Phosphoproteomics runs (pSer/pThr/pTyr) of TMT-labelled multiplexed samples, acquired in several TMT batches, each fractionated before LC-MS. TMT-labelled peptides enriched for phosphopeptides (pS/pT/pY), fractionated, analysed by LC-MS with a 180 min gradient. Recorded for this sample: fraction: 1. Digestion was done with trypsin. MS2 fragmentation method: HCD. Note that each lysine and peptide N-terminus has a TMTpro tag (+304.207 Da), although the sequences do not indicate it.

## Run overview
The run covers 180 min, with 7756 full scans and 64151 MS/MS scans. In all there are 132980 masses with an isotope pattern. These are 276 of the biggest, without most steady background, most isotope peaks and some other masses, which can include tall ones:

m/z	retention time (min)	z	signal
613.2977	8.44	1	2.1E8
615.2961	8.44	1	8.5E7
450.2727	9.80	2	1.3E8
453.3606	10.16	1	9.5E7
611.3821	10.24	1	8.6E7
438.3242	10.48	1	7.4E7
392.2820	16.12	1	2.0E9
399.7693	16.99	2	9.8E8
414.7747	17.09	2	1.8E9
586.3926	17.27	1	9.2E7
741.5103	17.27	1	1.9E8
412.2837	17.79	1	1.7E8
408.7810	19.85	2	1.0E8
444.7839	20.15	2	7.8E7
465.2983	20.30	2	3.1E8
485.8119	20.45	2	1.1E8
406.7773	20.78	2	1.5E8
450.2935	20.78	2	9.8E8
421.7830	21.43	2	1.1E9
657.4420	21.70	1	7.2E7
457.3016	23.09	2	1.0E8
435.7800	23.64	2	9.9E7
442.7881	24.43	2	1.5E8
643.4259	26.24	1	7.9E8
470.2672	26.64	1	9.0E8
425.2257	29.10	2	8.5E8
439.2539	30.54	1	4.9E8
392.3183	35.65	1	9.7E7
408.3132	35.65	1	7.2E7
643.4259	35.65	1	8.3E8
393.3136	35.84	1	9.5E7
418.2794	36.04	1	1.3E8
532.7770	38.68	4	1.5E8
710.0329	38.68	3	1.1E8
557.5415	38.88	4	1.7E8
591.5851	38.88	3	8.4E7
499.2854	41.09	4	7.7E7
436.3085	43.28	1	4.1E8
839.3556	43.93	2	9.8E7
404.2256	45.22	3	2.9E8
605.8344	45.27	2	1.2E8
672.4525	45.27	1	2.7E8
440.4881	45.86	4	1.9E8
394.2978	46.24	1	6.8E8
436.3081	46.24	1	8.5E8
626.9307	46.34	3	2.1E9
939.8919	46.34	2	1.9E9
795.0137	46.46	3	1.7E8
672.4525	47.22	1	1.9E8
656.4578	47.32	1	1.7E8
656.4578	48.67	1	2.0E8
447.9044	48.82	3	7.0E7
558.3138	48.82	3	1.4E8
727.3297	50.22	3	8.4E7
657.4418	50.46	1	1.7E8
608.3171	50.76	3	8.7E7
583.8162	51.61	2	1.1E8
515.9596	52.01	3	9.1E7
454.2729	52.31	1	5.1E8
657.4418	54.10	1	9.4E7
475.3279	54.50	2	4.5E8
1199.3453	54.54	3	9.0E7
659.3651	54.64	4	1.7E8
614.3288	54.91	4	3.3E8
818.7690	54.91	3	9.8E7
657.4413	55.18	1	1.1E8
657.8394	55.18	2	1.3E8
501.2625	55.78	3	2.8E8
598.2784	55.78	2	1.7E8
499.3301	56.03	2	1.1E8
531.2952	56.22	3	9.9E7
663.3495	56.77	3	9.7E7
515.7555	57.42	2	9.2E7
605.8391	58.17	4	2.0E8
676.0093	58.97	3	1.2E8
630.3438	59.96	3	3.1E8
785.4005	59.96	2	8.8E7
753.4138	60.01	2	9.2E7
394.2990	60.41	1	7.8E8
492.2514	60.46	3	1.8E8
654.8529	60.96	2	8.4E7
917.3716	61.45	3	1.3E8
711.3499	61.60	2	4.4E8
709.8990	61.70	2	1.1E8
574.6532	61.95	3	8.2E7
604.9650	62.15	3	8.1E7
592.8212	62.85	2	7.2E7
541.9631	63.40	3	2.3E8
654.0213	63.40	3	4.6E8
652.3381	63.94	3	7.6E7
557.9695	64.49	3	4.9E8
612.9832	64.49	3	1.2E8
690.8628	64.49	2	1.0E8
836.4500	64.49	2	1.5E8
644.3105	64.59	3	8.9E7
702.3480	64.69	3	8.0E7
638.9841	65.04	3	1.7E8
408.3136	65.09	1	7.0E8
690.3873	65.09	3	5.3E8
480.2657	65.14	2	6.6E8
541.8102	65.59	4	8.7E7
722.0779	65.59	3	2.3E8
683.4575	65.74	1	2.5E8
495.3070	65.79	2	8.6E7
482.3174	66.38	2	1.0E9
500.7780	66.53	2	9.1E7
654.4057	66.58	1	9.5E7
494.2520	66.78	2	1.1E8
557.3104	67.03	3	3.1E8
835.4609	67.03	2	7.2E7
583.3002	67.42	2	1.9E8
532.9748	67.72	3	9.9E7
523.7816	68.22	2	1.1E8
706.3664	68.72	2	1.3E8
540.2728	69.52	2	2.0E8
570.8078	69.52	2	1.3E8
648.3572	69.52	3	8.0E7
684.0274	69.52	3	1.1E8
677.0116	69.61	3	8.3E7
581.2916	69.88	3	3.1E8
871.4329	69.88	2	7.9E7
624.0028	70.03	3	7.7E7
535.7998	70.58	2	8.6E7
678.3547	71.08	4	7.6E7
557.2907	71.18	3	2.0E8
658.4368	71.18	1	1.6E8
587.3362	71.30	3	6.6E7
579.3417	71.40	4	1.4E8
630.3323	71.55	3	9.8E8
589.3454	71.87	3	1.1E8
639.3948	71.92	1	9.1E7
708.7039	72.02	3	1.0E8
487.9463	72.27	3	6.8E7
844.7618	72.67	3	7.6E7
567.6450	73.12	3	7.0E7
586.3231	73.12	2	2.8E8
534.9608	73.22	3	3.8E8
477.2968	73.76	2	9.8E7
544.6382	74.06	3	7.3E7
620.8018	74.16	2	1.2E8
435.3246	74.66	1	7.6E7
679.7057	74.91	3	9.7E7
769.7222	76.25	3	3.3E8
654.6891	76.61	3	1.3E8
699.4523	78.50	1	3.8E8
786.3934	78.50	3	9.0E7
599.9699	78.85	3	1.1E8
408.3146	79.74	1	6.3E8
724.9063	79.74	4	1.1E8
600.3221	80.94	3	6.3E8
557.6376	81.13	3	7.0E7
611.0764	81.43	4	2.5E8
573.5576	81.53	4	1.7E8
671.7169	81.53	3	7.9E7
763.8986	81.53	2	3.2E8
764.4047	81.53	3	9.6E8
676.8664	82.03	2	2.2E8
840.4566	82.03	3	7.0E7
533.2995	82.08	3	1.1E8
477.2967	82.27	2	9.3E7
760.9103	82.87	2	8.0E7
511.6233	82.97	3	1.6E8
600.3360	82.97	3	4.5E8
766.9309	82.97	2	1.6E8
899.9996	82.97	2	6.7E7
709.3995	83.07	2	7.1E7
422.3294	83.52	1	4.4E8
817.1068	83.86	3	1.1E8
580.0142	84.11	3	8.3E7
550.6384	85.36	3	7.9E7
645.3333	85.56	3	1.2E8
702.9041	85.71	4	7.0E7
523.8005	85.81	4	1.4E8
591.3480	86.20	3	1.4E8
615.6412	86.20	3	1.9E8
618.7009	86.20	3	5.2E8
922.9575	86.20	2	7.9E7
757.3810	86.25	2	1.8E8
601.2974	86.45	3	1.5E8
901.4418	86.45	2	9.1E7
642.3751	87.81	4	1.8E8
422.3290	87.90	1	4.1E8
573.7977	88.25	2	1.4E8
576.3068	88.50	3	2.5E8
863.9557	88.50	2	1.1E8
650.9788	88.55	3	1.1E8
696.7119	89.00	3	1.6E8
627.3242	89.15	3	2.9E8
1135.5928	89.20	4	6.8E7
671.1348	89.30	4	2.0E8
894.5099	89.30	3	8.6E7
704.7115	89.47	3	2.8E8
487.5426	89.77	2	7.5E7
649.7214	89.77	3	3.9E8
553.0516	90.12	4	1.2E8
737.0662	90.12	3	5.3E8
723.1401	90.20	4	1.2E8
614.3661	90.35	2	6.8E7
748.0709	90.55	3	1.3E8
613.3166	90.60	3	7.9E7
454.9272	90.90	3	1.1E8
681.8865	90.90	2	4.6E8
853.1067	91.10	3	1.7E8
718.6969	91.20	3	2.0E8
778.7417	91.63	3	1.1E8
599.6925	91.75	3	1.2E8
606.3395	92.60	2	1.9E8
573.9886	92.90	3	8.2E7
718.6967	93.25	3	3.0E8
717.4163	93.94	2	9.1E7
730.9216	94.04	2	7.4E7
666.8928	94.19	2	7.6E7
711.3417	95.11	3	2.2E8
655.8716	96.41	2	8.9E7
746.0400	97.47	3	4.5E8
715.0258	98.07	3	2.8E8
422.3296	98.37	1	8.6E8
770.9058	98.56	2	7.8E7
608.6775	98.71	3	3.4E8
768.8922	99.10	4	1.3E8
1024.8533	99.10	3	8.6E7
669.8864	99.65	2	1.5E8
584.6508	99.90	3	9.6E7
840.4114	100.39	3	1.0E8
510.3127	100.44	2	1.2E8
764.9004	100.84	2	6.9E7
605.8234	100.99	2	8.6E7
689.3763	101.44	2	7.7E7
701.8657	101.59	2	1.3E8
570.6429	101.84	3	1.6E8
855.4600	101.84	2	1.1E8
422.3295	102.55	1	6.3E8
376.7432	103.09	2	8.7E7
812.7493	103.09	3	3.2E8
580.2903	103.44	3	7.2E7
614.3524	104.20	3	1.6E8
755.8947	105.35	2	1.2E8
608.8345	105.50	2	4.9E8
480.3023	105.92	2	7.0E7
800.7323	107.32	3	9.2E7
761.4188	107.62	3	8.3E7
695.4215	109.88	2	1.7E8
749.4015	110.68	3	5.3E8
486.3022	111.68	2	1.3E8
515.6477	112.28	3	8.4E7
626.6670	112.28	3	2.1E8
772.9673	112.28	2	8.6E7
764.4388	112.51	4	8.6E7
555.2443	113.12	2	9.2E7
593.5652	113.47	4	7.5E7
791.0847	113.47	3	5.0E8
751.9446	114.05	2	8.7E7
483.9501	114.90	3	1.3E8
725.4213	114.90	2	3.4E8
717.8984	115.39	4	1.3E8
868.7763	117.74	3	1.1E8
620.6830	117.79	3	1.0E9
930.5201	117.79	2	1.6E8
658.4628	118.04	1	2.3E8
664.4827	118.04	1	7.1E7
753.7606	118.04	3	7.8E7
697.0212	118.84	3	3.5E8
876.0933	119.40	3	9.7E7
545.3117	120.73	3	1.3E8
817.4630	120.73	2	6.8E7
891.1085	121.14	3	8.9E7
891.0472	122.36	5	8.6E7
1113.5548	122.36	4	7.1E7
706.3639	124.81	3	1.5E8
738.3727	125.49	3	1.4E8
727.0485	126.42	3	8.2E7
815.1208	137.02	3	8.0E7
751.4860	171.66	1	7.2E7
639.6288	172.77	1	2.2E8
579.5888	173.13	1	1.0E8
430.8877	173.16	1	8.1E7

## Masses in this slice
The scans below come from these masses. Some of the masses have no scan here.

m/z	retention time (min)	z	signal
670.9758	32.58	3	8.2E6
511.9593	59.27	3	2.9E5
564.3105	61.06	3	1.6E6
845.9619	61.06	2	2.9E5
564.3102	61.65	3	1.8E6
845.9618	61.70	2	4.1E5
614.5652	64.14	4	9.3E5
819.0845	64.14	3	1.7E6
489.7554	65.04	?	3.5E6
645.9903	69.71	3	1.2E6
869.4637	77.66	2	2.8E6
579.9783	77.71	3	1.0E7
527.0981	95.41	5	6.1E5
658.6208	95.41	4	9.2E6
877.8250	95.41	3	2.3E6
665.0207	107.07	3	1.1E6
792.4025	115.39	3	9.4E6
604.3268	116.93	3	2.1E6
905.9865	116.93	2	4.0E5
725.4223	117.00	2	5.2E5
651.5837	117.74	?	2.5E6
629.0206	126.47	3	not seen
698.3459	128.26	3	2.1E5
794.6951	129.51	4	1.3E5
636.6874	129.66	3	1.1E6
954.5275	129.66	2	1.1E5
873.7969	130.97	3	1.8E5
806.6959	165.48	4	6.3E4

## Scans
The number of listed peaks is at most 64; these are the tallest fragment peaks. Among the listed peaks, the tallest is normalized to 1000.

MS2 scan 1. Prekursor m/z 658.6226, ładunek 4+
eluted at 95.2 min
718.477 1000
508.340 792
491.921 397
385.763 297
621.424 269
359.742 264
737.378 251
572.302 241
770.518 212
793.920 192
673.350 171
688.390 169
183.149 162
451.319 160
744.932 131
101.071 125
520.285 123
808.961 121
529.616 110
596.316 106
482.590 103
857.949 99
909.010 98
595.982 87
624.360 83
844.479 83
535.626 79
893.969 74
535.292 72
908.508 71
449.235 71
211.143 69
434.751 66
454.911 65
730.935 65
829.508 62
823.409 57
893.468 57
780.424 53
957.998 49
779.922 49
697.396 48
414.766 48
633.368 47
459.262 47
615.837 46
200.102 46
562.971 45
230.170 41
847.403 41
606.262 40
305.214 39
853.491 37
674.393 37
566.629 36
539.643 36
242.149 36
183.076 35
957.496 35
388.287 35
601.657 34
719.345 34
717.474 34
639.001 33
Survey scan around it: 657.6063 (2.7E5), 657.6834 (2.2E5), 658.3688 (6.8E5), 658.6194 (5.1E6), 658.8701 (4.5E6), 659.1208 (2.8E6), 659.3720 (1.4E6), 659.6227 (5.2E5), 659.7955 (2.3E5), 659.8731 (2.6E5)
Best hit: LRLT(ph)PQHDQIQAQPLGK
Probability correct: 95%
Explained peaks: 718.477 is y4 | 508.340 is y2 | 491.921 is b9^3 | 385.763 is b4-H3PO4^2 | 621.424 is y3 | 359.742 is y4^2 | 737.378 is b9^2 | 572.302 is b11^3 | 770.518 is b4-H3PO4 | 793.920 is b10^2 | 673.350 is b8^2 | 688.390 is b9-H3PO4^2 | 183.149 is int PL-CO | 451.319 is y1 | 744.932 is b10-H3PO4^2 | 101.071 is immonium Q | 808.961 is b11-H3PO4^2 | 529.616 is b10^3 | 596.316 is b12^3 M+1 | 857.949 is b11^2 | 909.010 is b13-H3PO4^2 M+1 | 595.982 is b12^3 | 624.360 is b8-H3PO4^2 | 844.479 is b12-H3PO4^2 | 893.969 is b12^2 M+1 | 908.508 is b13-H3PO4^2 | 449.235 is b8^3 | 211.143 is int PL | 434.751 is b4^2 | 829.508 is y5-NH3 | 893.468 is b12^2 | 957.998 is b13^2 M+1 | 615.837 is b7^2 | 200.102 is int QA | 606.262 is int PQHDQ | 305.214 is tag ion | 242.149 is int QI | 957.496 is b13^2 | 719.345 is int PQHDQI

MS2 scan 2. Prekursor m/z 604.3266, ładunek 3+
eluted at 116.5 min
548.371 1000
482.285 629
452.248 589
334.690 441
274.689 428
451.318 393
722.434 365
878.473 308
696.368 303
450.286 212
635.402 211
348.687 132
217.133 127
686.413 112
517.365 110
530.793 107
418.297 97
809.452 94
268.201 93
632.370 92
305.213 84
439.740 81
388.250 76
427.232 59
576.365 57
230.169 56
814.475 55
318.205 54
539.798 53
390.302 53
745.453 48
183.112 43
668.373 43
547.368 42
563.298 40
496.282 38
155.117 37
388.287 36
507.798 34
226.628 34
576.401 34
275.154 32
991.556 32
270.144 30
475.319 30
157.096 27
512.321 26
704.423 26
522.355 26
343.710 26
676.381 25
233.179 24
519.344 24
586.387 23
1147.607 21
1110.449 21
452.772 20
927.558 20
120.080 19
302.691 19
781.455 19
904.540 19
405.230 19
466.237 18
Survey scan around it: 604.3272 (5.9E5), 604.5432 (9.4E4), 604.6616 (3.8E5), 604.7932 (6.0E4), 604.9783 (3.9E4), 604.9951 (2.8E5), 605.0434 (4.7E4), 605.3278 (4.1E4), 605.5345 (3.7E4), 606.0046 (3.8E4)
Best hit: M(ox)PFLS(ph)ISSPK
Probability correct: 99%
Explained peaks: 548.371 is y2 | 452.248 is b1 | 274.689 is y2^2 | 451.318 is y1 | 722.434 is y4 | 878.473 is b5-H3PO4 | 696.368 is b3 | 635.402 is y3 | 809.452 is b4 | 632.370 is b3-CH4SO | 305.213 is tag ion | 318.205 is y3^2 | 745.453 is b4-CH4SO | 668.373 is a3 | 991.556 is b6-H3PO4 | 704.423 is y4-H2O | 452.772 is y6-H3PO4^2 | 120.080 is immonium F | 781.455 is a4 | 904.540 is y6-H3PO4

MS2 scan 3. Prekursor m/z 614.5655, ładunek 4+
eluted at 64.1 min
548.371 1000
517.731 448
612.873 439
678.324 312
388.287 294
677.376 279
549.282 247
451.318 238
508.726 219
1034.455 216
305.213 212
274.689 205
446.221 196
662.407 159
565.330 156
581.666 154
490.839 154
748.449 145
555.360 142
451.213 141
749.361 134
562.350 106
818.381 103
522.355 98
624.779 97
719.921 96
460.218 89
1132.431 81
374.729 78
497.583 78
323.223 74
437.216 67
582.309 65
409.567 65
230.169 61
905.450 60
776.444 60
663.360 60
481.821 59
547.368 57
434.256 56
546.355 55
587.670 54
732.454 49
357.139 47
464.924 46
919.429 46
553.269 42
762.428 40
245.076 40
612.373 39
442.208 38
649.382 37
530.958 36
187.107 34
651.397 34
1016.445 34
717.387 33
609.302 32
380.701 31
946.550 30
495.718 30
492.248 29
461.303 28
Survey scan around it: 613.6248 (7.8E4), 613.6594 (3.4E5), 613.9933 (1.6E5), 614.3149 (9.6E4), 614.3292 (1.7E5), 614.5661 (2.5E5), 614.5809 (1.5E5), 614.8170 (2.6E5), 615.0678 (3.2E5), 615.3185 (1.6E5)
Best hit: EDEAS(ph)TDVDEKPK
Probability correct: 80%
Close rivals: EDEAST(ph)DVDEKPK, 20%
The doubt is over which residue is modified.
Explained peaks for the leading candidate: 548.371 is y2 | 612.873 is y5^2 | 678.324 is b3 | 677.376 is int DEK | 549.282 is b2 | 451.318 is y1 | 1034.455 is b7-H3PO4 | 305.213 is tag ion | 274.689 is y2^2 | 662.407 is y6^2 | 490.839 is y3^2 | 555.360 is y4^2 | 749.361 is b4 | 562.350 is int EK | 818.381 is b5-H3PO4 | 719.921 is y7^2 | 1132.431 is b7 | 905.450 is b11-H3PO4^2 | 776.444 is int VDEK | 434.256 is b1 | 546.355 is y4-H2O^2 | 919.429 is b6-H3PO4 | 245.076 is int DE

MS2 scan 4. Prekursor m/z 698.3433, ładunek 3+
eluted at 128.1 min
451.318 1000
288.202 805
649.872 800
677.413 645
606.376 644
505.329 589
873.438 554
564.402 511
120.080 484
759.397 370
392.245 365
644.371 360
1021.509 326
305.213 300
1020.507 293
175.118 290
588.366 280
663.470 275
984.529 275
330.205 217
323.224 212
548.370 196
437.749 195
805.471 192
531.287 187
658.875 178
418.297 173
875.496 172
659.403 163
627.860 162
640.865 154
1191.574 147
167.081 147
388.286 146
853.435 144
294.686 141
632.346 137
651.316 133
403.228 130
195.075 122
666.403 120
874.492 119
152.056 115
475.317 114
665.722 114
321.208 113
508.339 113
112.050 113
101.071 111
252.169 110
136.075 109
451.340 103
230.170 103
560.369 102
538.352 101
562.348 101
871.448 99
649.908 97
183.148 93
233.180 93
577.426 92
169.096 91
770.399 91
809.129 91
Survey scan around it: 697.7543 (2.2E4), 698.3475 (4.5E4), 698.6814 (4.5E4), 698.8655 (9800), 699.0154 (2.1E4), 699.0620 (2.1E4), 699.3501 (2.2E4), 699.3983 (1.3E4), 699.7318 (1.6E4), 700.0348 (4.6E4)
Best hit: SITAQS(ph)TFNDLQDLR
Probability correct: 95%
Explained peaks: 288.202 is y2 | 677.413 is b4 | 606.376 is b3 | 505.329 is b2 | 873.438 is y7 | 120.080 is immonium F | 759.397 is y6 | 392.245 is b1 | 644.371 is y5 | 1021.509 is y8 M+1 | 305.213 is tag ion | 1020.507 is y8 | 175.118 is y1 | 588.366 is b3-H2O | 805.471 is b5 | 531.287 is y4 | 659.403 is b4-H2O | 403.228 is y3 | 874.492 is b6-H3PO4 | 101.071 is immonium Q

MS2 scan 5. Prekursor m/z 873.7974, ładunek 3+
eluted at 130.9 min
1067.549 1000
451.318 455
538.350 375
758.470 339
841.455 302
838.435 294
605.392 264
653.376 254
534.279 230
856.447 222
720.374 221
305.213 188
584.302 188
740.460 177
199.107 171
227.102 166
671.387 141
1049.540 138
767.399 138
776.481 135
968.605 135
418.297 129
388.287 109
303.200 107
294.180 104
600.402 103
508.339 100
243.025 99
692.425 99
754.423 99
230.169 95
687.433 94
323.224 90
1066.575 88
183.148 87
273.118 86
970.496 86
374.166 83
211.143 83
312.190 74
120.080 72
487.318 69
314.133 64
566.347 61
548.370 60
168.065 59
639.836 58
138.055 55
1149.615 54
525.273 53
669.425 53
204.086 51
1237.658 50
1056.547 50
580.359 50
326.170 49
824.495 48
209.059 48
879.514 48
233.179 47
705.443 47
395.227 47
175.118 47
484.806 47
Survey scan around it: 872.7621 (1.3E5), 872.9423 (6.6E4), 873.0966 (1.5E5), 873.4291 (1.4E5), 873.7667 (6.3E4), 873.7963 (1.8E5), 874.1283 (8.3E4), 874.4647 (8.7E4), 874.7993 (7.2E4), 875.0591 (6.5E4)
Best hit: LS(ph)LSAPLTTNGLPESTDSK
Probability correct: 98%
Explained peaks: 1067.549 is y7 | 451.318 is y1 | 538.350 is y2 | 758.470 is b5-H3PO4 | 841.455 is y5 | 838.435 is b5-H2O | 653.376 is y3 | 534.279 is y7^2 | 856.447 is b5 | 305.213 is tag ion | 584.302 is int PLTTNG | 199.107 is int PE-CO | 227.102 is int PE | 1049.540 is y7-H2O | 767.399 is b4-H2O | 968.605 is b7-H3PO4 | 418.297 is b1 | 294.180 is int PLT-H2O | 600.402 is b3-H3PO4 | 754.423 is y4 | 687.433 is b4-H3PO4 | 1066.575 is b7 | 183.148 is int PL-CO | 273.118 is int TNG | 970.496 is y6 | 374.166 is int TTNG | 211.143 is int PL | 312.190 is int PLT | 487.318 is b2-H3PO4 | 314.133 is int PES | 1149.615 is b8-H2O | 525.273 is y7-H2O^2 | 1237.658 is y9

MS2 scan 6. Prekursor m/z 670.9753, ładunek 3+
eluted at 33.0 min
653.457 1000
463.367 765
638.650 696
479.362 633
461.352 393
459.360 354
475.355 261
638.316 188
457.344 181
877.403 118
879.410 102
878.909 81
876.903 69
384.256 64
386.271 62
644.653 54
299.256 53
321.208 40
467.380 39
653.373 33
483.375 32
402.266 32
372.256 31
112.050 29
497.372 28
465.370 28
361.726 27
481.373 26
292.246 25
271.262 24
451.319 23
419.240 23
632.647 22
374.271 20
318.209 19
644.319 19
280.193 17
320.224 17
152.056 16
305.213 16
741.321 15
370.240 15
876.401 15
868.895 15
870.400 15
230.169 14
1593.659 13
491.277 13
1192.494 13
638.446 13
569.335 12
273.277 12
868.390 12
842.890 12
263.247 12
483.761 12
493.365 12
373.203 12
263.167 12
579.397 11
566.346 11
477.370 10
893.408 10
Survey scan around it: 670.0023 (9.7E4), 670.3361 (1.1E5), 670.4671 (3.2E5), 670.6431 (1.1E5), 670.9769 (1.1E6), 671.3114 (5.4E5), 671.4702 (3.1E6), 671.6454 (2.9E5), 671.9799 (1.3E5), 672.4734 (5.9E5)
Best hit: GEES(ph)EEEDRDK
Probability correct: 70%
Explained peaks: 638.316 is precursor-H3PO4^3 | 361.726 is y3^2 | 451.319 is y1 | 419.240 is y4^2 | 305.213 is tag ion | 491.277 is b2 | 483.761 is y5^2 | 566.346 is y2

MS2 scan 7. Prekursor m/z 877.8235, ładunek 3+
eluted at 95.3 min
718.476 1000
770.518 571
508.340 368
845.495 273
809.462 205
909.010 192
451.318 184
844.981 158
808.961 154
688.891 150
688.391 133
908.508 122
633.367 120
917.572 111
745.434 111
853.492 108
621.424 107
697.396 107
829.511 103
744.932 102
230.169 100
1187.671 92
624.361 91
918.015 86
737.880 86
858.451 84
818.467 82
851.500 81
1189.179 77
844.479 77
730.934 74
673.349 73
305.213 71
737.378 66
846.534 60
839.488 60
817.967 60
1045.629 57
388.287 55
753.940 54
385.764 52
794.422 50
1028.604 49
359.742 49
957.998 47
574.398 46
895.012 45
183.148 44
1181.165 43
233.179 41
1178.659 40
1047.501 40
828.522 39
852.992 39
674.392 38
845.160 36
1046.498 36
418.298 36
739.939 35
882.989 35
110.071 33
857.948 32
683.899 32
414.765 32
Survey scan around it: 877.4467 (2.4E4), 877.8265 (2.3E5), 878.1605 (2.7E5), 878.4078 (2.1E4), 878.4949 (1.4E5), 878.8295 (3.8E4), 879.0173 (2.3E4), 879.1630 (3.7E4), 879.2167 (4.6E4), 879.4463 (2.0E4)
Same neutral mass as scan 1, in a different charge state and at about the same time. Shared peaks include that scan's b8^2, b9^2, b11^2, y1, y2, y3, y4 and y4^2.
Best hit: LRLT(ph)PQHDQIQAQPLGK
Probability correct: 98%
Explained peaks: 718.476 is y4 | 770.518 is b4-H3PO4 | 508.340 is y2 | 809.462 is b11-H3PO4^2 M+1 | 909.010 is b13-H3PO4^2 M+1 | 451.318 is y1 | 808.961 is b11-H3PO4^2 | 688.891 is b9-H3PO4^2 M+1 | 688.391 is b9-H3PO4^2 | 908.508 is b13-H3PO4^2 | 917.572 is y6 | 745.434 is b10-H3PO4^2 M+1 | 621.424 is y3 | 829.511 is y5-NH3 | 744.932 is b10-H3PO4^2 | 624.361 is b8-H3PO4^2 | 737.880 is b9^2 M+1 | 844.479 is b12-H3PO4^2 | 673.349 is b8^2 | 305.213 is tag ion | 737.378 is b9^2 | 846.534 is y5 | 1045.629 is y7 | 385.764 is b4-H3PO4^2 | 1028.604 is y7-NH3 | 359.742 is y4^2 | 574.398 is b2 | 845.160 is precursor-H3PO4^3 | 418.298 is b1 | 110.071 is immonium H | 857.948 is b11^2

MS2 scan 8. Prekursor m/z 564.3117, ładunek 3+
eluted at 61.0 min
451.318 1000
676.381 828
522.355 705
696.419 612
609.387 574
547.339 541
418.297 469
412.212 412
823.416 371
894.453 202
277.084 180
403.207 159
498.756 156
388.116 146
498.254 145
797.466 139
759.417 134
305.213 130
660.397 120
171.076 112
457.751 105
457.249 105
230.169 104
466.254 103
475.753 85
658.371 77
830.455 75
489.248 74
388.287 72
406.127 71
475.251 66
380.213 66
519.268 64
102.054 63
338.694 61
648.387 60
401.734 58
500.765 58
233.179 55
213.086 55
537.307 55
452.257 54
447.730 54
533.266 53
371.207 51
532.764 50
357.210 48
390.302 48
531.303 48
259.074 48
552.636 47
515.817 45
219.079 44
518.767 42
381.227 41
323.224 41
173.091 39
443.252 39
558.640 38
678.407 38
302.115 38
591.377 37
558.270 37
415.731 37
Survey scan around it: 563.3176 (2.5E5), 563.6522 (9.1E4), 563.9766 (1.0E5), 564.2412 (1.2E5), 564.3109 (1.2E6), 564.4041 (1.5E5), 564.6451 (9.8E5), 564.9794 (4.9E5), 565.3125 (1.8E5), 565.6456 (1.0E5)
Best hit: LEEM(ox)ATSSAK
Probability correct: 99%
Explained peaks: 451.318 is y1 | 676.381 is b3 | 522.355 is y2 | 696.419 is y4 | 609.387 is y3 | 547.339 is b2 | 418.297 is b1 | 823.416 is b4 | 894.453 is b5 | 277.084 is int EM(ox) | 388.116 is int EEM(ox)-H2O | 797.466 is y5 | 759.417 is b4-CH4SO | 305.213 is tag ion | 658.371 is b3-H2O | 830.455 is b5-CH4SO | 406.127 is int EEM(ox) | 102.054 is immonium E | 648.387 is a3 | 390.302 is a1 | 259.074 is int EM(ox)-H2O | 219.079 is int M(ox)A | 173.091 is int AT | 678.407 is y4-H2O | 591.377 is y3-H2O

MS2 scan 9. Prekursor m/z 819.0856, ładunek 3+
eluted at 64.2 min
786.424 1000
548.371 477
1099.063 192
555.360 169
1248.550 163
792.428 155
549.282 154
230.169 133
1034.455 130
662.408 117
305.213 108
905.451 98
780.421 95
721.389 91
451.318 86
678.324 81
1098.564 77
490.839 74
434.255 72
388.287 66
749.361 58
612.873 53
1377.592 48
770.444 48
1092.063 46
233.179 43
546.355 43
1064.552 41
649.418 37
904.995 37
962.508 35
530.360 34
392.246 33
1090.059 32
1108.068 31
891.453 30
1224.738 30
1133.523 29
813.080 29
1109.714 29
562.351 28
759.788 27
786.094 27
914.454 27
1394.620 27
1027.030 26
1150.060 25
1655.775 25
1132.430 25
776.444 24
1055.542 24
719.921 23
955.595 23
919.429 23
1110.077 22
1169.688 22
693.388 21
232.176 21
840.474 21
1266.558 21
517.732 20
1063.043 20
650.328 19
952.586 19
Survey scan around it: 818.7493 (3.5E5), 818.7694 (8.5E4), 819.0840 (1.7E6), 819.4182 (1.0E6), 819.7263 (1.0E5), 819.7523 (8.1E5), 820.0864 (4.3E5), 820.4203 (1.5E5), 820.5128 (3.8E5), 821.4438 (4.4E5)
Best hit: EDEAS(ph)TDVDEKPK
Probability correct: 95%
Explained peaks: 786.424 is precursor-H3PO4^3 | 548.371 is y2 | 555.360 is y4^2 | 1248.550 is b9-H3PO4 | 549.282 is b2 | 1034.455 is b7-H3PO4 | 662.408 is y6^2 | 305.213 is tag ion | 905.451 is b11-H3PO4^2 | 451.318 is y1 | 678.324 is b3 | 490.839 is y3^2 | 434.255 is b1 | 749.361 is b4 | 612.873 is y5^2 | 1377.592 is b10-H3PO4 | 770.444 is y8^2 | 546.355 is y4-H2O^2 | 904.995 is y11-H3PO4^2 | 962.508 is y12-H3PO4^2 | 530.360 is y2-H2O | 1224.738 is y5 | 1133.523 is b8-H3PO4 | 813.080 is precursor-H2O^3 | 1109.714 is y4 | 562.351 is int EK | 1132.430 is b7 | 776.444 is int VDEK | 719.921 is y7^2 | 919.429 is b6-H3PO4 | 840.474 is y10-H3PO4^2 | 650.328 is a3

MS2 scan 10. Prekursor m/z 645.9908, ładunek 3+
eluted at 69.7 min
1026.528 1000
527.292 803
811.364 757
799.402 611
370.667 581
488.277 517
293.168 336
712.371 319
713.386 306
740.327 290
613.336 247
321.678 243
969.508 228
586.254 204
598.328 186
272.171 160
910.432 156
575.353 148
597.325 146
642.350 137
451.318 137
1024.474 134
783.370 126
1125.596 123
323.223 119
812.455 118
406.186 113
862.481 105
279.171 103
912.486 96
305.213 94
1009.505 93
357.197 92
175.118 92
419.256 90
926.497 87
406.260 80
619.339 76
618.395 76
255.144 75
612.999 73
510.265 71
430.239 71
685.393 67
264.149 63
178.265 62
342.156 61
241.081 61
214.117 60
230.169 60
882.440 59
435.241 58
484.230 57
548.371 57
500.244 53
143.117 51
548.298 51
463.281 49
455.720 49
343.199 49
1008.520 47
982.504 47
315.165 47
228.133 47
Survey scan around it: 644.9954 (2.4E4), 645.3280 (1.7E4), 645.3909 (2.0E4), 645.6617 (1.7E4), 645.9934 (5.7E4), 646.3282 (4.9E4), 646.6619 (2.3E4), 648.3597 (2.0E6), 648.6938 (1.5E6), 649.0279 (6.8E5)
Best hit: NS(ph)PGAVGGLSNAPGTPR
Probability correct: 99%
Explained peaks: 1026.528 is y11 | 527.292 is y5 | 811.364 is b5 | 799.402 is y8 | 488.277 is b2-H3PO4 | 712.371 is y7 | 713.386 is b5-H3PO4 | 740.327 is b4 | 613.336 is precursor-H3PO4^3 | 969.508 is y10 | 586.254 is b2 | 598.328 is y6 | 272.171 is y2 | 910.432 is b6 | 642.350 is b4-H3PO4 | 1024.474 is b8 | 783.370 is a5 | 1125.596 is y12 | 812.455 is b6-H3PO4 | 912.486 is y9 | 305.213 is tag ion | 1009.505 is y11-NH3 | 175.118 is y1 | 419.256 is b1 | 926.497 is b8-H3PO4 | 255.144 is y2-NH3 | 510.265 is y5-NH3 | 430.239 is y4 | 264.149 is y5^2 | 214.117 is int VGG | 882.440 is a6 | 1008.520 is y11-H2O | 315.165 is int LSN | 228.133 is int GAV

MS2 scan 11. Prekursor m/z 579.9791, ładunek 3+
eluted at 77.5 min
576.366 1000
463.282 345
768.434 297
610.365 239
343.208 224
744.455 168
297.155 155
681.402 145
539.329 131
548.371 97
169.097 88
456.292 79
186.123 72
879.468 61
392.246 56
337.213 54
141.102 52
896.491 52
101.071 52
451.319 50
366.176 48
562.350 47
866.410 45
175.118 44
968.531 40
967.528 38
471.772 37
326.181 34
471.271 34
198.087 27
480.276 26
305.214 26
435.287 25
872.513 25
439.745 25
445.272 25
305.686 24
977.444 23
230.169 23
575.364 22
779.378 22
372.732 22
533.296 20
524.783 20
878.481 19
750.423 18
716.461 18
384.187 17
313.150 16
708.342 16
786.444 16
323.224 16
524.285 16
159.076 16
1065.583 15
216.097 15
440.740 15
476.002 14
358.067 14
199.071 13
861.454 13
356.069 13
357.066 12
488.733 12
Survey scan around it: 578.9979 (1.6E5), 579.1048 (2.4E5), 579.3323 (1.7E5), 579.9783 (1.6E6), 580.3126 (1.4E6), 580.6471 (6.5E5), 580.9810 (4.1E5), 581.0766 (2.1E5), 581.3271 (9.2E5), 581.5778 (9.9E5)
Best hit: SALPAQSAAT(ph)LPAR
Probability correct: 99%
Explained peaks: 576.366 is b3 | 463.282 is b2 | 768.434 is y8-H3PO4 | 610.365 is y6-H3PO4 | 343.208 is y3 | 744.455 is b5 | 297.155 is int PAQ | 681.402 is y7-H3PO4 | 539.329 is y5-H3PO4 | 548.371 is a3 | 169.097 is int PA | 456.292 is y4 | 392.246 is b1 | 141.102 is int PA-CO | 896.491 is y9-H3PO4 | 101.071 is immonium Q | 866.410 is y8 | 175.118 is y1 | 968.531 is y10-H3PO4 M+1 | 967.528 is y10-H3PO4 | 326.181 is y3-NH3 | 198.087 is int QS-H2O | 305.214 is tag ion | 435.287 is a2 | 872.513 is b6 | 445.272 is b2-H2O | 305.686 is y6-H3PO4^2 | 977.444 is y9-NH3 | 779.378 is y7 | 716.461 is a5 | 384.187 is int PAQS | 708.342 is y6 | 159.076 is int SA | 216.097 is int QS | 488.733 is y9-H2O^2

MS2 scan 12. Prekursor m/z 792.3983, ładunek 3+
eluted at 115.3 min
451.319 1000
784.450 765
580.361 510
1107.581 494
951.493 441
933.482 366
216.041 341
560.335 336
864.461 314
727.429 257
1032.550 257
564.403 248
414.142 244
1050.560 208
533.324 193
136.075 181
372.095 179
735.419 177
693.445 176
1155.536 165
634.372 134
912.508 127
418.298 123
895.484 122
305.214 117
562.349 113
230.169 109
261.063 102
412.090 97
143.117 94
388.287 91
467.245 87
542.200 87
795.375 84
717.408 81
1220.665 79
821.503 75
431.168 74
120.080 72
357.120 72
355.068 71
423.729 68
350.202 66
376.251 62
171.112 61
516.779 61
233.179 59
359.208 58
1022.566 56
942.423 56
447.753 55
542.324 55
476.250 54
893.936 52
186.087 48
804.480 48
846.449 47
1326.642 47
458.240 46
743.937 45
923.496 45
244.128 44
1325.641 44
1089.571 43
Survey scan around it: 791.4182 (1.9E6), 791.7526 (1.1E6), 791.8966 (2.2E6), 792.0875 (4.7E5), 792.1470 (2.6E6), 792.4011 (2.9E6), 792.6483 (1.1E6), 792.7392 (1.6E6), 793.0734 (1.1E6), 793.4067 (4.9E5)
Best hit: LDTTESVGIY(ph)QGFEK
Probability correct: 90%
Explained peaks: 451.319 is y1 | 784.450 is y4 | 580.361 is y2 | 1107.581 is b8 | 951.493 is b6 | 933.482 is b6-H2O | 216.041 is immonium Y(ph) | 864.461 is b5 | 727.429 is y3 | 1032.550 is b7-H2O | 414.142 is int GIY(ph) | 1050.560 is b7 | 533.324 is b2 | 136.075 is immonium Y | 372.095 is int Y(ph)Q | 735.419 is b4 | 1155.536 is y6 | 634.372 is b3 | 912.508 is y5 | 418.298 is b1 | 895.484 is y5-NH3 | 305.214 is tag ion | 562.349 is y2-H2O | 143.117 is int GI-CO | 542.200 is int GIY(ph)Q | 717.408 is b4-H2O | 1220.665 is b9 | 120.080 is immonium F | 357.120 is int IY(ph) | 171.112 is int GI | 1022.566 is a7 | 447.753 is y5-H2O^2 | 186.087 is int QG | 846.449 is b5-H2O | 1326.642 is y8 M+1 | 923.496 is a6 | 244.128 is int SVG | 1325.641 is y8 | 1089.571 is b8-H2O

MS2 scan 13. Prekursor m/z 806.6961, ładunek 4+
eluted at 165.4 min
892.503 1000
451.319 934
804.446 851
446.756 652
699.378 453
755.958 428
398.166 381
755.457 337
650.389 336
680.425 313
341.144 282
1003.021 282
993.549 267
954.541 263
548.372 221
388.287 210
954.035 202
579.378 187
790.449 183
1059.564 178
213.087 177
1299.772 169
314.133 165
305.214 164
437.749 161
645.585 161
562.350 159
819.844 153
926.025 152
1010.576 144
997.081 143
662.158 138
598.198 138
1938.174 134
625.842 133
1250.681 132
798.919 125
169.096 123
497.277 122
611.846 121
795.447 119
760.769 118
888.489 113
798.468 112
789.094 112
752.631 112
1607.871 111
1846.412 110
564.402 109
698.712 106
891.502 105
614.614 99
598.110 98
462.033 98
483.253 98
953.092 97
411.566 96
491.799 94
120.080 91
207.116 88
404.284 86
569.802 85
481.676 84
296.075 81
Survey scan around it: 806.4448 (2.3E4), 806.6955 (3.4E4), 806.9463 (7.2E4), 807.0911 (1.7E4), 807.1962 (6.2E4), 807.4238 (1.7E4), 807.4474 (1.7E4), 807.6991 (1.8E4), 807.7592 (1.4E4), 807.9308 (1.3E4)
Best hit: ERPIS(ph)LGIFPLPAGDGLLTPDTQK
Probability correct: 90%
Explained peaks: 892.503 is y5 | 451.319 is y1 | 804.446 is b11^2 | 446.756 is y5^2 | 699.378 is b9^2 | 755.958 is b11-H3PO4^2 M+1 | 398.166 is int PAGDG | 755.457 is b11-H3PO4^2 | 650.389 is b9-H3PO4^2 | 680.425 is y3 | 341.144 is int PAGD | 1003.021 is b16^2 | 993.549 is y6 | 954.541 is b16-H3PO4^2 M+1 | 954.035 is b16-H3PO4^2 | 579.378 is y2 | 1059.564 is b17^2 | 213.087 is int PD | 1299.772 is b9-H3PO4 | 314.133 is int TPD | 305.214 is tag ion | 437.749 is y5-H2O^2 | 562.350 is y2-NH3 | 1010.576 is b17-H3PO4^2 | 625.842 is b8^2 | 1250.681 is b8 | 169.096 is int PA | 497.277 is y6^2 | 795.447 is y4 | 888.489 is b13^2 | 1607.871 is b11 | 491.799 is b6-H3PO4^2 | 120.080 is immonium F

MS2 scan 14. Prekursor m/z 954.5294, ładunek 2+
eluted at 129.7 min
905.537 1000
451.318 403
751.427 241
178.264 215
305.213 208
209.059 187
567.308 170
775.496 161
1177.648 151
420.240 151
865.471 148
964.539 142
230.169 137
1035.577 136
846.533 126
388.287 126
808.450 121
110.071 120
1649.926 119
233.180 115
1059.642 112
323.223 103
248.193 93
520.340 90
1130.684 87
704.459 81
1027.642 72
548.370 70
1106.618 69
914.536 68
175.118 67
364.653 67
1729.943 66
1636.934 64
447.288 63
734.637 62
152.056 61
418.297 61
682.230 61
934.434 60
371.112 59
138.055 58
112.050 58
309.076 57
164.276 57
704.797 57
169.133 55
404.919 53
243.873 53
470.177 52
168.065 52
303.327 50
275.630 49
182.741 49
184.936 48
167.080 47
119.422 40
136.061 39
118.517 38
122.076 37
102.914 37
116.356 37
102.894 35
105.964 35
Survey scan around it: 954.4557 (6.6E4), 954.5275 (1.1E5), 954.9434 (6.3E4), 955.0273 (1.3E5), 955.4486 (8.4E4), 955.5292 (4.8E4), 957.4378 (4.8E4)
Best hit: DFLAGGVAAAIS(ph)K
Probability correct: 99%
Explained peaks: 905.537 is precursor-H3PO4^2 | 451.318 is y1 | 751.427 is b4 | 305.213 is tag ion | 567.308 is b2 | 775.496 is y5-H3PO4 | 1177.648 is b10 | 420.240 is b1 | 865.471 is b6 | 964.539 is b7 | 1035.577 is b8 | 846.533 is y6-H3PO4 | 808.450 is b5 | 1059.642 is y9-H3PO4 | 520.340 is y2-H3PO4 | 1130.684 is y10-H3PO4 | 704.459 is y4-H3PO4 | 1106.618 is b9

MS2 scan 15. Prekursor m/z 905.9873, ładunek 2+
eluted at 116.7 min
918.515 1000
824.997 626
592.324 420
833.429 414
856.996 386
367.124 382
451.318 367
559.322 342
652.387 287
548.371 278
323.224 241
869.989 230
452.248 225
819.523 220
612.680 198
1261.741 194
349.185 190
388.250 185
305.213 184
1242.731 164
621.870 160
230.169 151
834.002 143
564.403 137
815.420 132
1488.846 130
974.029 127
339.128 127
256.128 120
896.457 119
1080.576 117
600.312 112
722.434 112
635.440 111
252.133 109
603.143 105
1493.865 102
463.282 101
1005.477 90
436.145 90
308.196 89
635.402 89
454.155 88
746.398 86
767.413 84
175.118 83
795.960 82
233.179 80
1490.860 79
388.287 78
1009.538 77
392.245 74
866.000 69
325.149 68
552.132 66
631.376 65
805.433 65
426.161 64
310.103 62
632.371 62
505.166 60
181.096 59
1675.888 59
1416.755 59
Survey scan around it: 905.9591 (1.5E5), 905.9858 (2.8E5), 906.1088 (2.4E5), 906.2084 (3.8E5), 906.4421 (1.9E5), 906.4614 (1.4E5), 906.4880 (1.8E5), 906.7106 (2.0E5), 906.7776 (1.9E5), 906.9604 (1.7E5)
Same neutral mass as scan 2, at another charge and at about the same time. Recurring here: scan 2's b1, y1, y2, y3 and y4.
Best hit: M(ox)PFLS(ph)ISSPK
Probability correct: 95%
Explained peaks: 856.996 is precursor-H3PO4^2 | 451.318 is y1 | 548.371 is y2 | 452.248 is b1 | 1261.741 is y9-H3PO4 | 305.213 is tag ion | 722.434 is y4 | 635.402 is y3 | 631.376 is y9-H3PO4^2 | 632.371 is b3-CH4SO

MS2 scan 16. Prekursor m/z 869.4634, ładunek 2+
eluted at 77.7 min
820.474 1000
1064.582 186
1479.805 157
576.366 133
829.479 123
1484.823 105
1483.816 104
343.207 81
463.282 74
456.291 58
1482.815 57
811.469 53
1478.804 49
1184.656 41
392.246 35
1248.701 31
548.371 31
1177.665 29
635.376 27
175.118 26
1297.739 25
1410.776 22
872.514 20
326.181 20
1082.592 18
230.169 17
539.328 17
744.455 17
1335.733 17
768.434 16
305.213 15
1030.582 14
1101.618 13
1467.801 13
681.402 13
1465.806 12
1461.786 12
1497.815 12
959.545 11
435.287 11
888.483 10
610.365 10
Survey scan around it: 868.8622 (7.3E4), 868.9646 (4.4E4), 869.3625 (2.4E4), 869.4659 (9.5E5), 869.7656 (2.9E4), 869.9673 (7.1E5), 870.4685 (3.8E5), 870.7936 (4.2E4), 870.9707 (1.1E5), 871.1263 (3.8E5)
Same neutral mass as scan 11, in a different charge state and at about the same time. Recurring here: that scan's b1, b2, b3, b5, b6, y1, y3 and y4.
Best hit: SALPAQSAAT(ph)LPAR
Probability correct: 99%
Explained peaks: 820.474 is precursor-H3PO4^2 | 1064.582 is y11-H3PO4 | 576.366 is b3 | 343.207 is y3 | 463.282 is b2 | 456.291 is y4 | 1184.656 is b10-H3PO4 | 392.246 is b1 | 1248.701 is y13-H3PO4 | 548.371 is a3 | 1177.665 is y12-H3PO4 | 175.118 is y1 | 1297.739 is b11-H3PO4 | 872.514 is b6 | 326.181 is y3-NH3 | 539.328 is y5-H3PO4 | 744.455 is b5 | 768.434 is y8-H3PO4 | 305.213 is tag ion | 1030.582 is b8 | 1101.618 is b9 | 681.402 is y7-H3PO4 | 959.545 is b7 | 435.287 is a2 | 610.365 is y6-H3PO4

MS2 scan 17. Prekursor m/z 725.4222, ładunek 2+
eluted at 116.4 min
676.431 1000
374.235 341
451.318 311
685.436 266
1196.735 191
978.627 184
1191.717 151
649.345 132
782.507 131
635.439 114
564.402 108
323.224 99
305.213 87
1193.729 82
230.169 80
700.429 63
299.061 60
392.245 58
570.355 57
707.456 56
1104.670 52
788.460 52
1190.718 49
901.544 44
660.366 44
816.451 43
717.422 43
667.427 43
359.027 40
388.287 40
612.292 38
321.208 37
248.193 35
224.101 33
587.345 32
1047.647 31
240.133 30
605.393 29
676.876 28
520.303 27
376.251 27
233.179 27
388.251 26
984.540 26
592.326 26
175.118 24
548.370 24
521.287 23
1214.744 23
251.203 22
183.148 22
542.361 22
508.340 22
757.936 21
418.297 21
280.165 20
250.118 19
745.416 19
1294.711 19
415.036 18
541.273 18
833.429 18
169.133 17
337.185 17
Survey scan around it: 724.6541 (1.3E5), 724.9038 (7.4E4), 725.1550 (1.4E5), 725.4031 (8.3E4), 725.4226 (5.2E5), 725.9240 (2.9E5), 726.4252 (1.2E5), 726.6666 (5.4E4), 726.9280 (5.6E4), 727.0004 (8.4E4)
Best hit: S(ph)PVFALK
Probability correct: 99%
Explained peaks: 676.431 is precursor-H3PO4^2 | 451.318 is y1 | 978.627 is y6 | 782.507 is y4 | 635.439 is y3 | 564.402 is y2 | 305.213 is tag ion | 570.355 is b3-H3PO4 | 788.460 is b5-H3PO4 | 901.544 is b6-H3PO4 | 717.422 is b4-H3PO4 | 541.273 is a2

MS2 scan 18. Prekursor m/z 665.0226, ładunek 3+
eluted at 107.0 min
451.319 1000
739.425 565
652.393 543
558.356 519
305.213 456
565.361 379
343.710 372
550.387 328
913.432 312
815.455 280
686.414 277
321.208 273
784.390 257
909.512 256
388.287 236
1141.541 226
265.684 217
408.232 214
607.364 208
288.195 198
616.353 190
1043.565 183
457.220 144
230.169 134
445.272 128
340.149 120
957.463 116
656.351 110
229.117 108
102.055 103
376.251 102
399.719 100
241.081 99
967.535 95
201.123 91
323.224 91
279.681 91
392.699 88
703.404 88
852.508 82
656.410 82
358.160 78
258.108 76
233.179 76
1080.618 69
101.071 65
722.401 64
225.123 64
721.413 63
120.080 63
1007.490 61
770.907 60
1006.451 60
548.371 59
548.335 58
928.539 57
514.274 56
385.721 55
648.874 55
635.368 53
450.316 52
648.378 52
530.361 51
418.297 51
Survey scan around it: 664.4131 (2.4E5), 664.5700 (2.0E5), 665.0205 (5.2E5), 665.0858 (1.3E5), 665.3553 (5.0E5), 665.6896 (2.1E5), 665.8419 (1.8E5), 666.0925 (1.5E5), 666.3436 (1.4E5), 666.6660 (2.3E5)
Best hit: AS(ph)LQELDLSSNK
Probability correct: 99%
Explained peaks: 451.319 is y1 | 739.425 is y4 | 652.393 is y3 | 558.356 is b3-H3PO4 | 305.213 is tag ion | 565.361 is y2 | 913.432 is b5 | 815.455 is b5-H3PO4 | 686.414 is b4-H3PO4 | 784.390 is b4 | 1141.541 is b7 | 1043.565 is b7-H3PO4 | 445.272 is b2-H3PO4 | 340.149 is int ELD-H2O | 229.117 is int LD | 102.055 is immonium E | 376.251 is b1 | 967.535 is y6 | 201.123 is int LS | 852.508 is y5 | 358.160 is int ELD | 258.108 is int QE | 1080.618 is y7 | 101.071 is immonium Q | 722.401 is y4-NH3 | 721.413 is y4-H2O | 548.335 is y2-NH3 | 928.539 is b6-H3PO4 | 635.368 is y3-NH3

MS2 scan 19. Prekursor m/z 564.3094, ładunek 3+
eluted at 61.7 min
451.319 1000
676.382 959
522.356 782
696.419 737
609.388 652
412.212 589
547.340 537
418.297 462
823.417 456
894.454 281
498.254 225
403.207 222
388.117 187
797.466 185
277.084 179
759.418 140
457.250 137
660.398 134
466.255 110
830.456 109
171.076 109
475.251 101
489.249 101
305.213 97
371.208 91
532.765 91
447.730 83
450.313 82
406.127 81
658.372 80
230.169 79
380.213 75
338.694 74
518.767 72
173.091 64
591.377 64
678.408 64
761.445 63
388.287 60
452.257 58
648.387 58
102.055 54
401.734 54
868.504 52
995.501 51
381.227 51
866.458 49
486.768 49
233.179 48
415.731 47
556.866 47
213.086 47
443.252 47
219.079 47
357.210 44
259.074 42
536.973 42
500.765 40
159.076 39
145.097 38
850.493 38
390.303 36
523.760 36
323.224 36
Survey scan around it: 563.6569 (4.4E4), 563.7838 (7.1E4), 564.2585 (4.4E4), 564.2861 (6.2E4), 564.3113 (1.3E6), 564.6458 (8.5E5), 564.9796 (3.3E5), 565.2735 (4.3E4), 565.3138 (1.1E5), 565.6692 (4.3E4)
Same precursor as scan 8. The peaks in common include scan 8's b3, b4, b5, y1, y2, y3, y4 and y5.
Best hit: LEEM(ox)ATSSAK
Probability correct: 99%
Explained peaks: 451.319 is y1 | 676.382 is b3 | 522.356 is y2 | 696.419 is y4 | 609.388 is y3 | 547.340 is b2 | 418.297 is b1 | 823.417 is b4 | 894.454 is b5 | 388.117 is int EEM(ox)-H2O | 797.466 is y5 | 277.084 is int EM(ox) | 759.418 is b4-CH4SO | 830.456 is b5-CH4SO | 305.213 is tag ion | 406.127 is int EEM(ox) | 658.372 is b3-H2O | 173.091 is int AT | 591.377 is y3-H2O | 678.408 is y4-H2O | 648.387 is a3 | 102.055 is immonium E | 868.504 is y6 | 995.501 is b6 | 866.458 is a5 | 219.079 is int M(ox)A | 259.074 is int EM(ox)-H2O | 159.076 is int SA | 145.097 is int AT-CO | 850.493 is y6-H2O | 390.303 is a1

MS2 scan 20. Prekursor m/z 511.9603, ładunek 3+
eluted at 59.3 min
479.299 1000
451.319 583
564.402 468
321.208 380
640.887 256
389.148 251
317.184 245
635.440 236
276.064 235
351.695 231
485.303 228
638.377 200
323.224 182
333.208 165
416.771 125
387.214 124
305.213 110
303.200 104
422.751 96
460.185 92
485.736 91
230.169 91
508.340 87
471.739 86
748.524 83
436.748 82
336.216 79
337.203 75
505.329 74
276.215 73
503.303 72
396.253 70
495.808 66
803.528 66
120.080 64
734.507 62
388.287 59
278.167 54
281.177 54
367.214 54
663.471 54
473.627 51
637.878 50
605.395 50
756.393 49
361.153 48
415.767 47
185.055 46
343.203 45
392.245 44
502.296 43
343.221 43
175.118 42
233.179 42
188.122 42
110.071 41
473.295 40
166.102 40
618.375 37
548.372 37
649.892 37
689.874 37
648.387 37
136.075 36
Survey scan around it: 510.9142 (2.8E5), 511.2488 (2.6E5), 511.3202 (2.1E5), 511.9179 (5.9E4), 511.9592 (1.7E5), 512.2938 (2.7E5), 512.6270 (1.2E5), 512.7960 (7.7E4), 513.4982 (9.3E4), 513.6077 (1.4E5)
Best hit: RGDS(ph)AVLK
Probability correct: 99%
Explained peaks: 479.299 is precursor-H3PO4^3 | 451.319 is y1 | 564.402 is y2 | 317.184 is b3^2 | 351.695 is b4-H3PO4^2 | 387.214 is b5-H3PO4^2 | 305.213 is tag ion | 485.736 is b6^2 | 436.748 is b6-H3PO4^2 | 803.528 is y5-H3PO4 | 734.507 is y4 | 663.471 is y3

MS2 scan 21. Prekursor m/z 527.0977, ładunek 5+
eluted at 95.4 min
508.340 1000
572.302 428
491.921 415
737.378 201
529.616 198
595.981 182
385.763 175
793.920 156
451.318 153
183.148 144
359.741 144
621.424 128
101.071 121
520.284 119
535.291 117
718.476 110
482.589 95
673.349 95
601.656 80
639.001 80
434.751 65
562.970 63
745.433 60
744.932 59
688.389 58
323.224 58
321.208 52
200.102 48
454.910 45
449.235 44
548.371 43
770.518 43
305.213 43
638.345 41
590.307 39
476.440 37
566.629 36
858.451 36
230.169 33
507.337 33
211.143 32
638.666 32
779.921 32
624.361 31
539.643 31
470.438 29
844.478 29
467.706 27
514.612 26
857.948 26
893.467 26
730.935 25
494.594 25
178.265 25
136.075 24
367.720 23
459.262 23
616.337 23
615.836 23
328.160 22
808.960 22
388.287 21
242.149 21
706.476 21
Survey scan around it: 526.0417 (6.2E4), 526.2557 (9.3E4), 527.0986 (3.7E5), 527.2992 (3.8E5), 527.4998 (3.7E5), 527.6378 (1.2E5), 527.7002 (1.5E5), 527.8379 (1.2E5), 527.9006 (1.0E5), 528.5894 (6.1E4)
Same neutral mass as scan 7, in a different charge state and at about the same time. The peaks in common include that scan's b8^2, b9^2, b11^2, y1, y2, y3, y4 and y4^2.
Best hit: LRLT(ph)PQHDQIQAQPLGK
Probability correct: 98%
Explained peaks: 508.340 is y2 | 572.302 is b11^3 | 491.921 is b9^3 | 737.378 is b9^2 | 529.616 is b10^3 | 595.981 is b12^3 | 385.763 is b4-H3PO4^2 | 793.920 is b10^2 | 451.318 is y1 | 183.148 is int PL-CO | 359.741 is y4^2 | 621.424 is y3 | 101.071 is immonium Q | 718.476 is y4 | 673.349 is b8^2 | 434.751 is b4^2 | 745.433 is b10-H3PO4^2 M+1 | 744.932 is b10-H3PO4^2 | 688.389 is b9-H3PO4^2 | 200.102 is int QA | 449.235 is b8^3 | 770.518 is b4-H3PO4 | 305.213 is tag ion | 858.451 is b11^2 M+1 | 211.143 is int PL | 638.666 is b13^3 | 624.361 is b8-H3PO4^2 | 844.478 is b12-H3PO4^2 | 857.948 is b11^2 | 893.467 is b12^2 | 616.337 is b7^2 M+1 | 615.836 is b7^2 | 328.160 is int QAQ | 808.960 is b11-H3PO4^2 | 242.149 is int QI

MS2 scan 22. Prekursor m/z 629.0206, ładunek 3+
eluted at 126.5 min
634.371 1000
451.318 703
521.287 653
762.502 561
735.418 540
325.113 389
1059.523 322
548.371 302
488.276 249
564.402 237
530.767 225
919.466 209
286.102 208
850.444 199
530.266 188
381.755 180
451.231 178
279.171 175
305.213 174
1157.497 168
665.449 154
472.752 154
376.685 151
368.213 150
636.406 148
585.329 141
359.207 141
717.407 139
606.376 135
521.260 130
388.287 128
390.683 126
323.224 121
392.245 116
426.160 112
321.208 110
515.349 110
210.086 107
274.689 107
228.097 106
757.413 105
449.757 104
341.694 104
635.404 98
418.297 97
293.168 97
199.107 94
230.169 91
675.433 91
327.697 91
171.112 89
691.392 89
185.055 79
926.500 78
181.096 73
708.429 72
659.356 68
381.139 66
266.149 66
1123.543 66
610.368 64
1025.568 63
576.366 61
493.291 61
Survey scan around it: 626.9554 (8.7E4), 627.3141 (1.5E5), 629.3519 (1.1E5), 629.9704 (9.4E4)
Best hit: NS(ph)PPPFVPTLK
Probability correct: 95%
Explained peaks: 451.318 is y1 | 762.502 is y4 | 488.276 is b2-H3PO4 | 564.402 is y2 | 381.755 is y4^2 | 305.213 is tag ion | 665.449 is y3 | 585.329 is b3-H3PO4 | 926.500 is b6-H3PO4 | 1123.543 is b7 | 1025.568 is b7-H3PO4

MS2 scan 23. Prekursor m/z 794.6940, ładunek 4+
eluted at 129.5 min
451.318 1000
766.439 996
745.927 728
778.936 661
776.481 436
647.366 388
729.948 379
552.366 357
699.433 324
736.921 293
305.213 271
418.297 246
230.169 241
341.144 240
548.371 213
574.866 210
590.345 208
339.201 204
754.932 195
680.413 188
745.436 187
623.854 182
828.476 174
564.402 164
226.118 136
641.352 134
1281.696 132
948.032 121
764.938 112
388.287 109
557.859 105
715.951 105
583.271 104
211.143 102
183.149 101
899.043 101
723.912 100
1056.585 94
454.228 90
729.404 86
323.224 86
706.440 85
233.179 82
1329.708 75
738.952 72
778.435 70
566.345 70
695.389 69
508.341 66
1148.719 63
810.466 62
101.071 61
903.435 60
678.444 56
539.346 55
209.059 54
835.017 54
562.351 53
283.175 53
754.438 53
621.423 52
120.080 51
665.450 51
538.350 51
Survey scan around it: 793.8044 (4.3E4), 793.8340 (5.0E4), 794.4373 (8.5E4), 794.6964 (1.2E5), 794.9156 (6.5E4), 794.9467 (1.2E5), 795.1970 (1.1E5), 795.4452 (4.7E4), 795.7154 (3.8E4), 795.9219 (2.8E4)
Best hit: VKTS(ph)AAPGGVPLQPQDLEFTK
Probability correct: 70%
Close rivals: VKT(ph)SAAPGGVPLQPQDLEFTK, 30%
The doubt is over which residue is modified.
Explained peaks for the leading candidate: 451.318 is y1 | 778.936 is b10^2 | 729.948 is b10-H3PO4^2 | 552.366 is y2 | 699.433 is y3 | 305.213 is tag ion | 341.144 is int PQD | 574.866 is b6-H3PO4^2 | 339.201 is int PLQ | 680.413 is b9-H3PO4^2 | 623.854 is b6^2 | 828.476 is y4 | 226.118 is int APG | 641.352 is y8^2 | 1281.696 is y8 | 948.032 is b13^2 | 583.271 is int PQDLE | 899.043 is b13-H3PO4^2 | 1056.585 is y6 | 454.228 is int PQDL | 729.404 is b9^2 | 1148.719 is b6-H3PO4 | 810.466 is y4-H2O | 101.071 is immonium Q | 539.346 is b5-H3PO4^2 | 835.017 is b12-H3PO4^2 | 120.080 is immonium F

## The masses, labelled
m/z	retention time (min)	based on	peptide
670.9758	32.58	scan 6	GEES(ph)EEEDRDK (uncertain)
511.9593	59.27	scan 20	RGDS(ph)AVLK
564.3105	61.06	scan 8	LEEM(ox)ATSSAK
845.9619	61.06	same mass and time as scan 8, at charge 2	LEEM(ox)ATSSAK
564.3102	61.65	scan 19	LEEM(ox)ATSSAK
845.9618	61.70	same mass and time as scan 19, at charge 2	LEEM(ox)ATSSAK
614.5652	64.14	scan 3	EDEAS(ph)TDVDEKPK (site uncertain)
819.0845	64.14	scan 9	EDEAS(ph)TDVDEKPK
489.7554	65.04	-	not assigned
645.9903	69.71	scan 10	NS(ph)PGAVGGLSNAPGTPR
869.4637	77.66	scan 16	SALPAQSAAT(ph)LPAR
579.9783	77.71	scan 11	SALPAQSAAT(ph)LPAR
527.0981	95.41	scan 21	LRLT(ph)PQHDQIQAQPLGK
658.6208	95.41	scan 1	LRLT(ph)PQHDQIQAQPLGK
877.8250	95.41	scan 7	LRLT(ph)PQHDQIQAQPLGK
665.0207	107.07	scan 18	AS(ph)LQELDLSSNK
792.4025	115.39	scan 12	LDTTESVGIY(ph)QGFEK
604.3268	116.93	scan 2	M(ox)PFLS(ph)ISSPK
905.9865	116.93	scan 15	M(ox)PFLS(ph)ISSPK
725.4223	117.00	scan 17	S(ph)PVFALK
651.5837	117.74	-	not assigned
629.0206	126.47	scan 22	NS(ph)PPPFVPTLK
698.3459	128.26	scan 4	SITAQS(ph)TFNDLQDLR
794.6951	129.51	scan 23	VKTS(ph)AAPGGVPLQPQDLEFTK (site uncertain)
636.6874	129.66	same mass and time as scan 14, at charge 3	DFLAGGVAAAIS(ph)K
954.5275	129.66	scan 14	DFLAGGVAAAIS(ph)K
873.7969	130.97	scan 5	LS(ph)LSAPLTTNGLPESTDSK
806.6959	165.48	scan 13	ERPIS(ph)LGIFPLPAGDGLLTPDTQK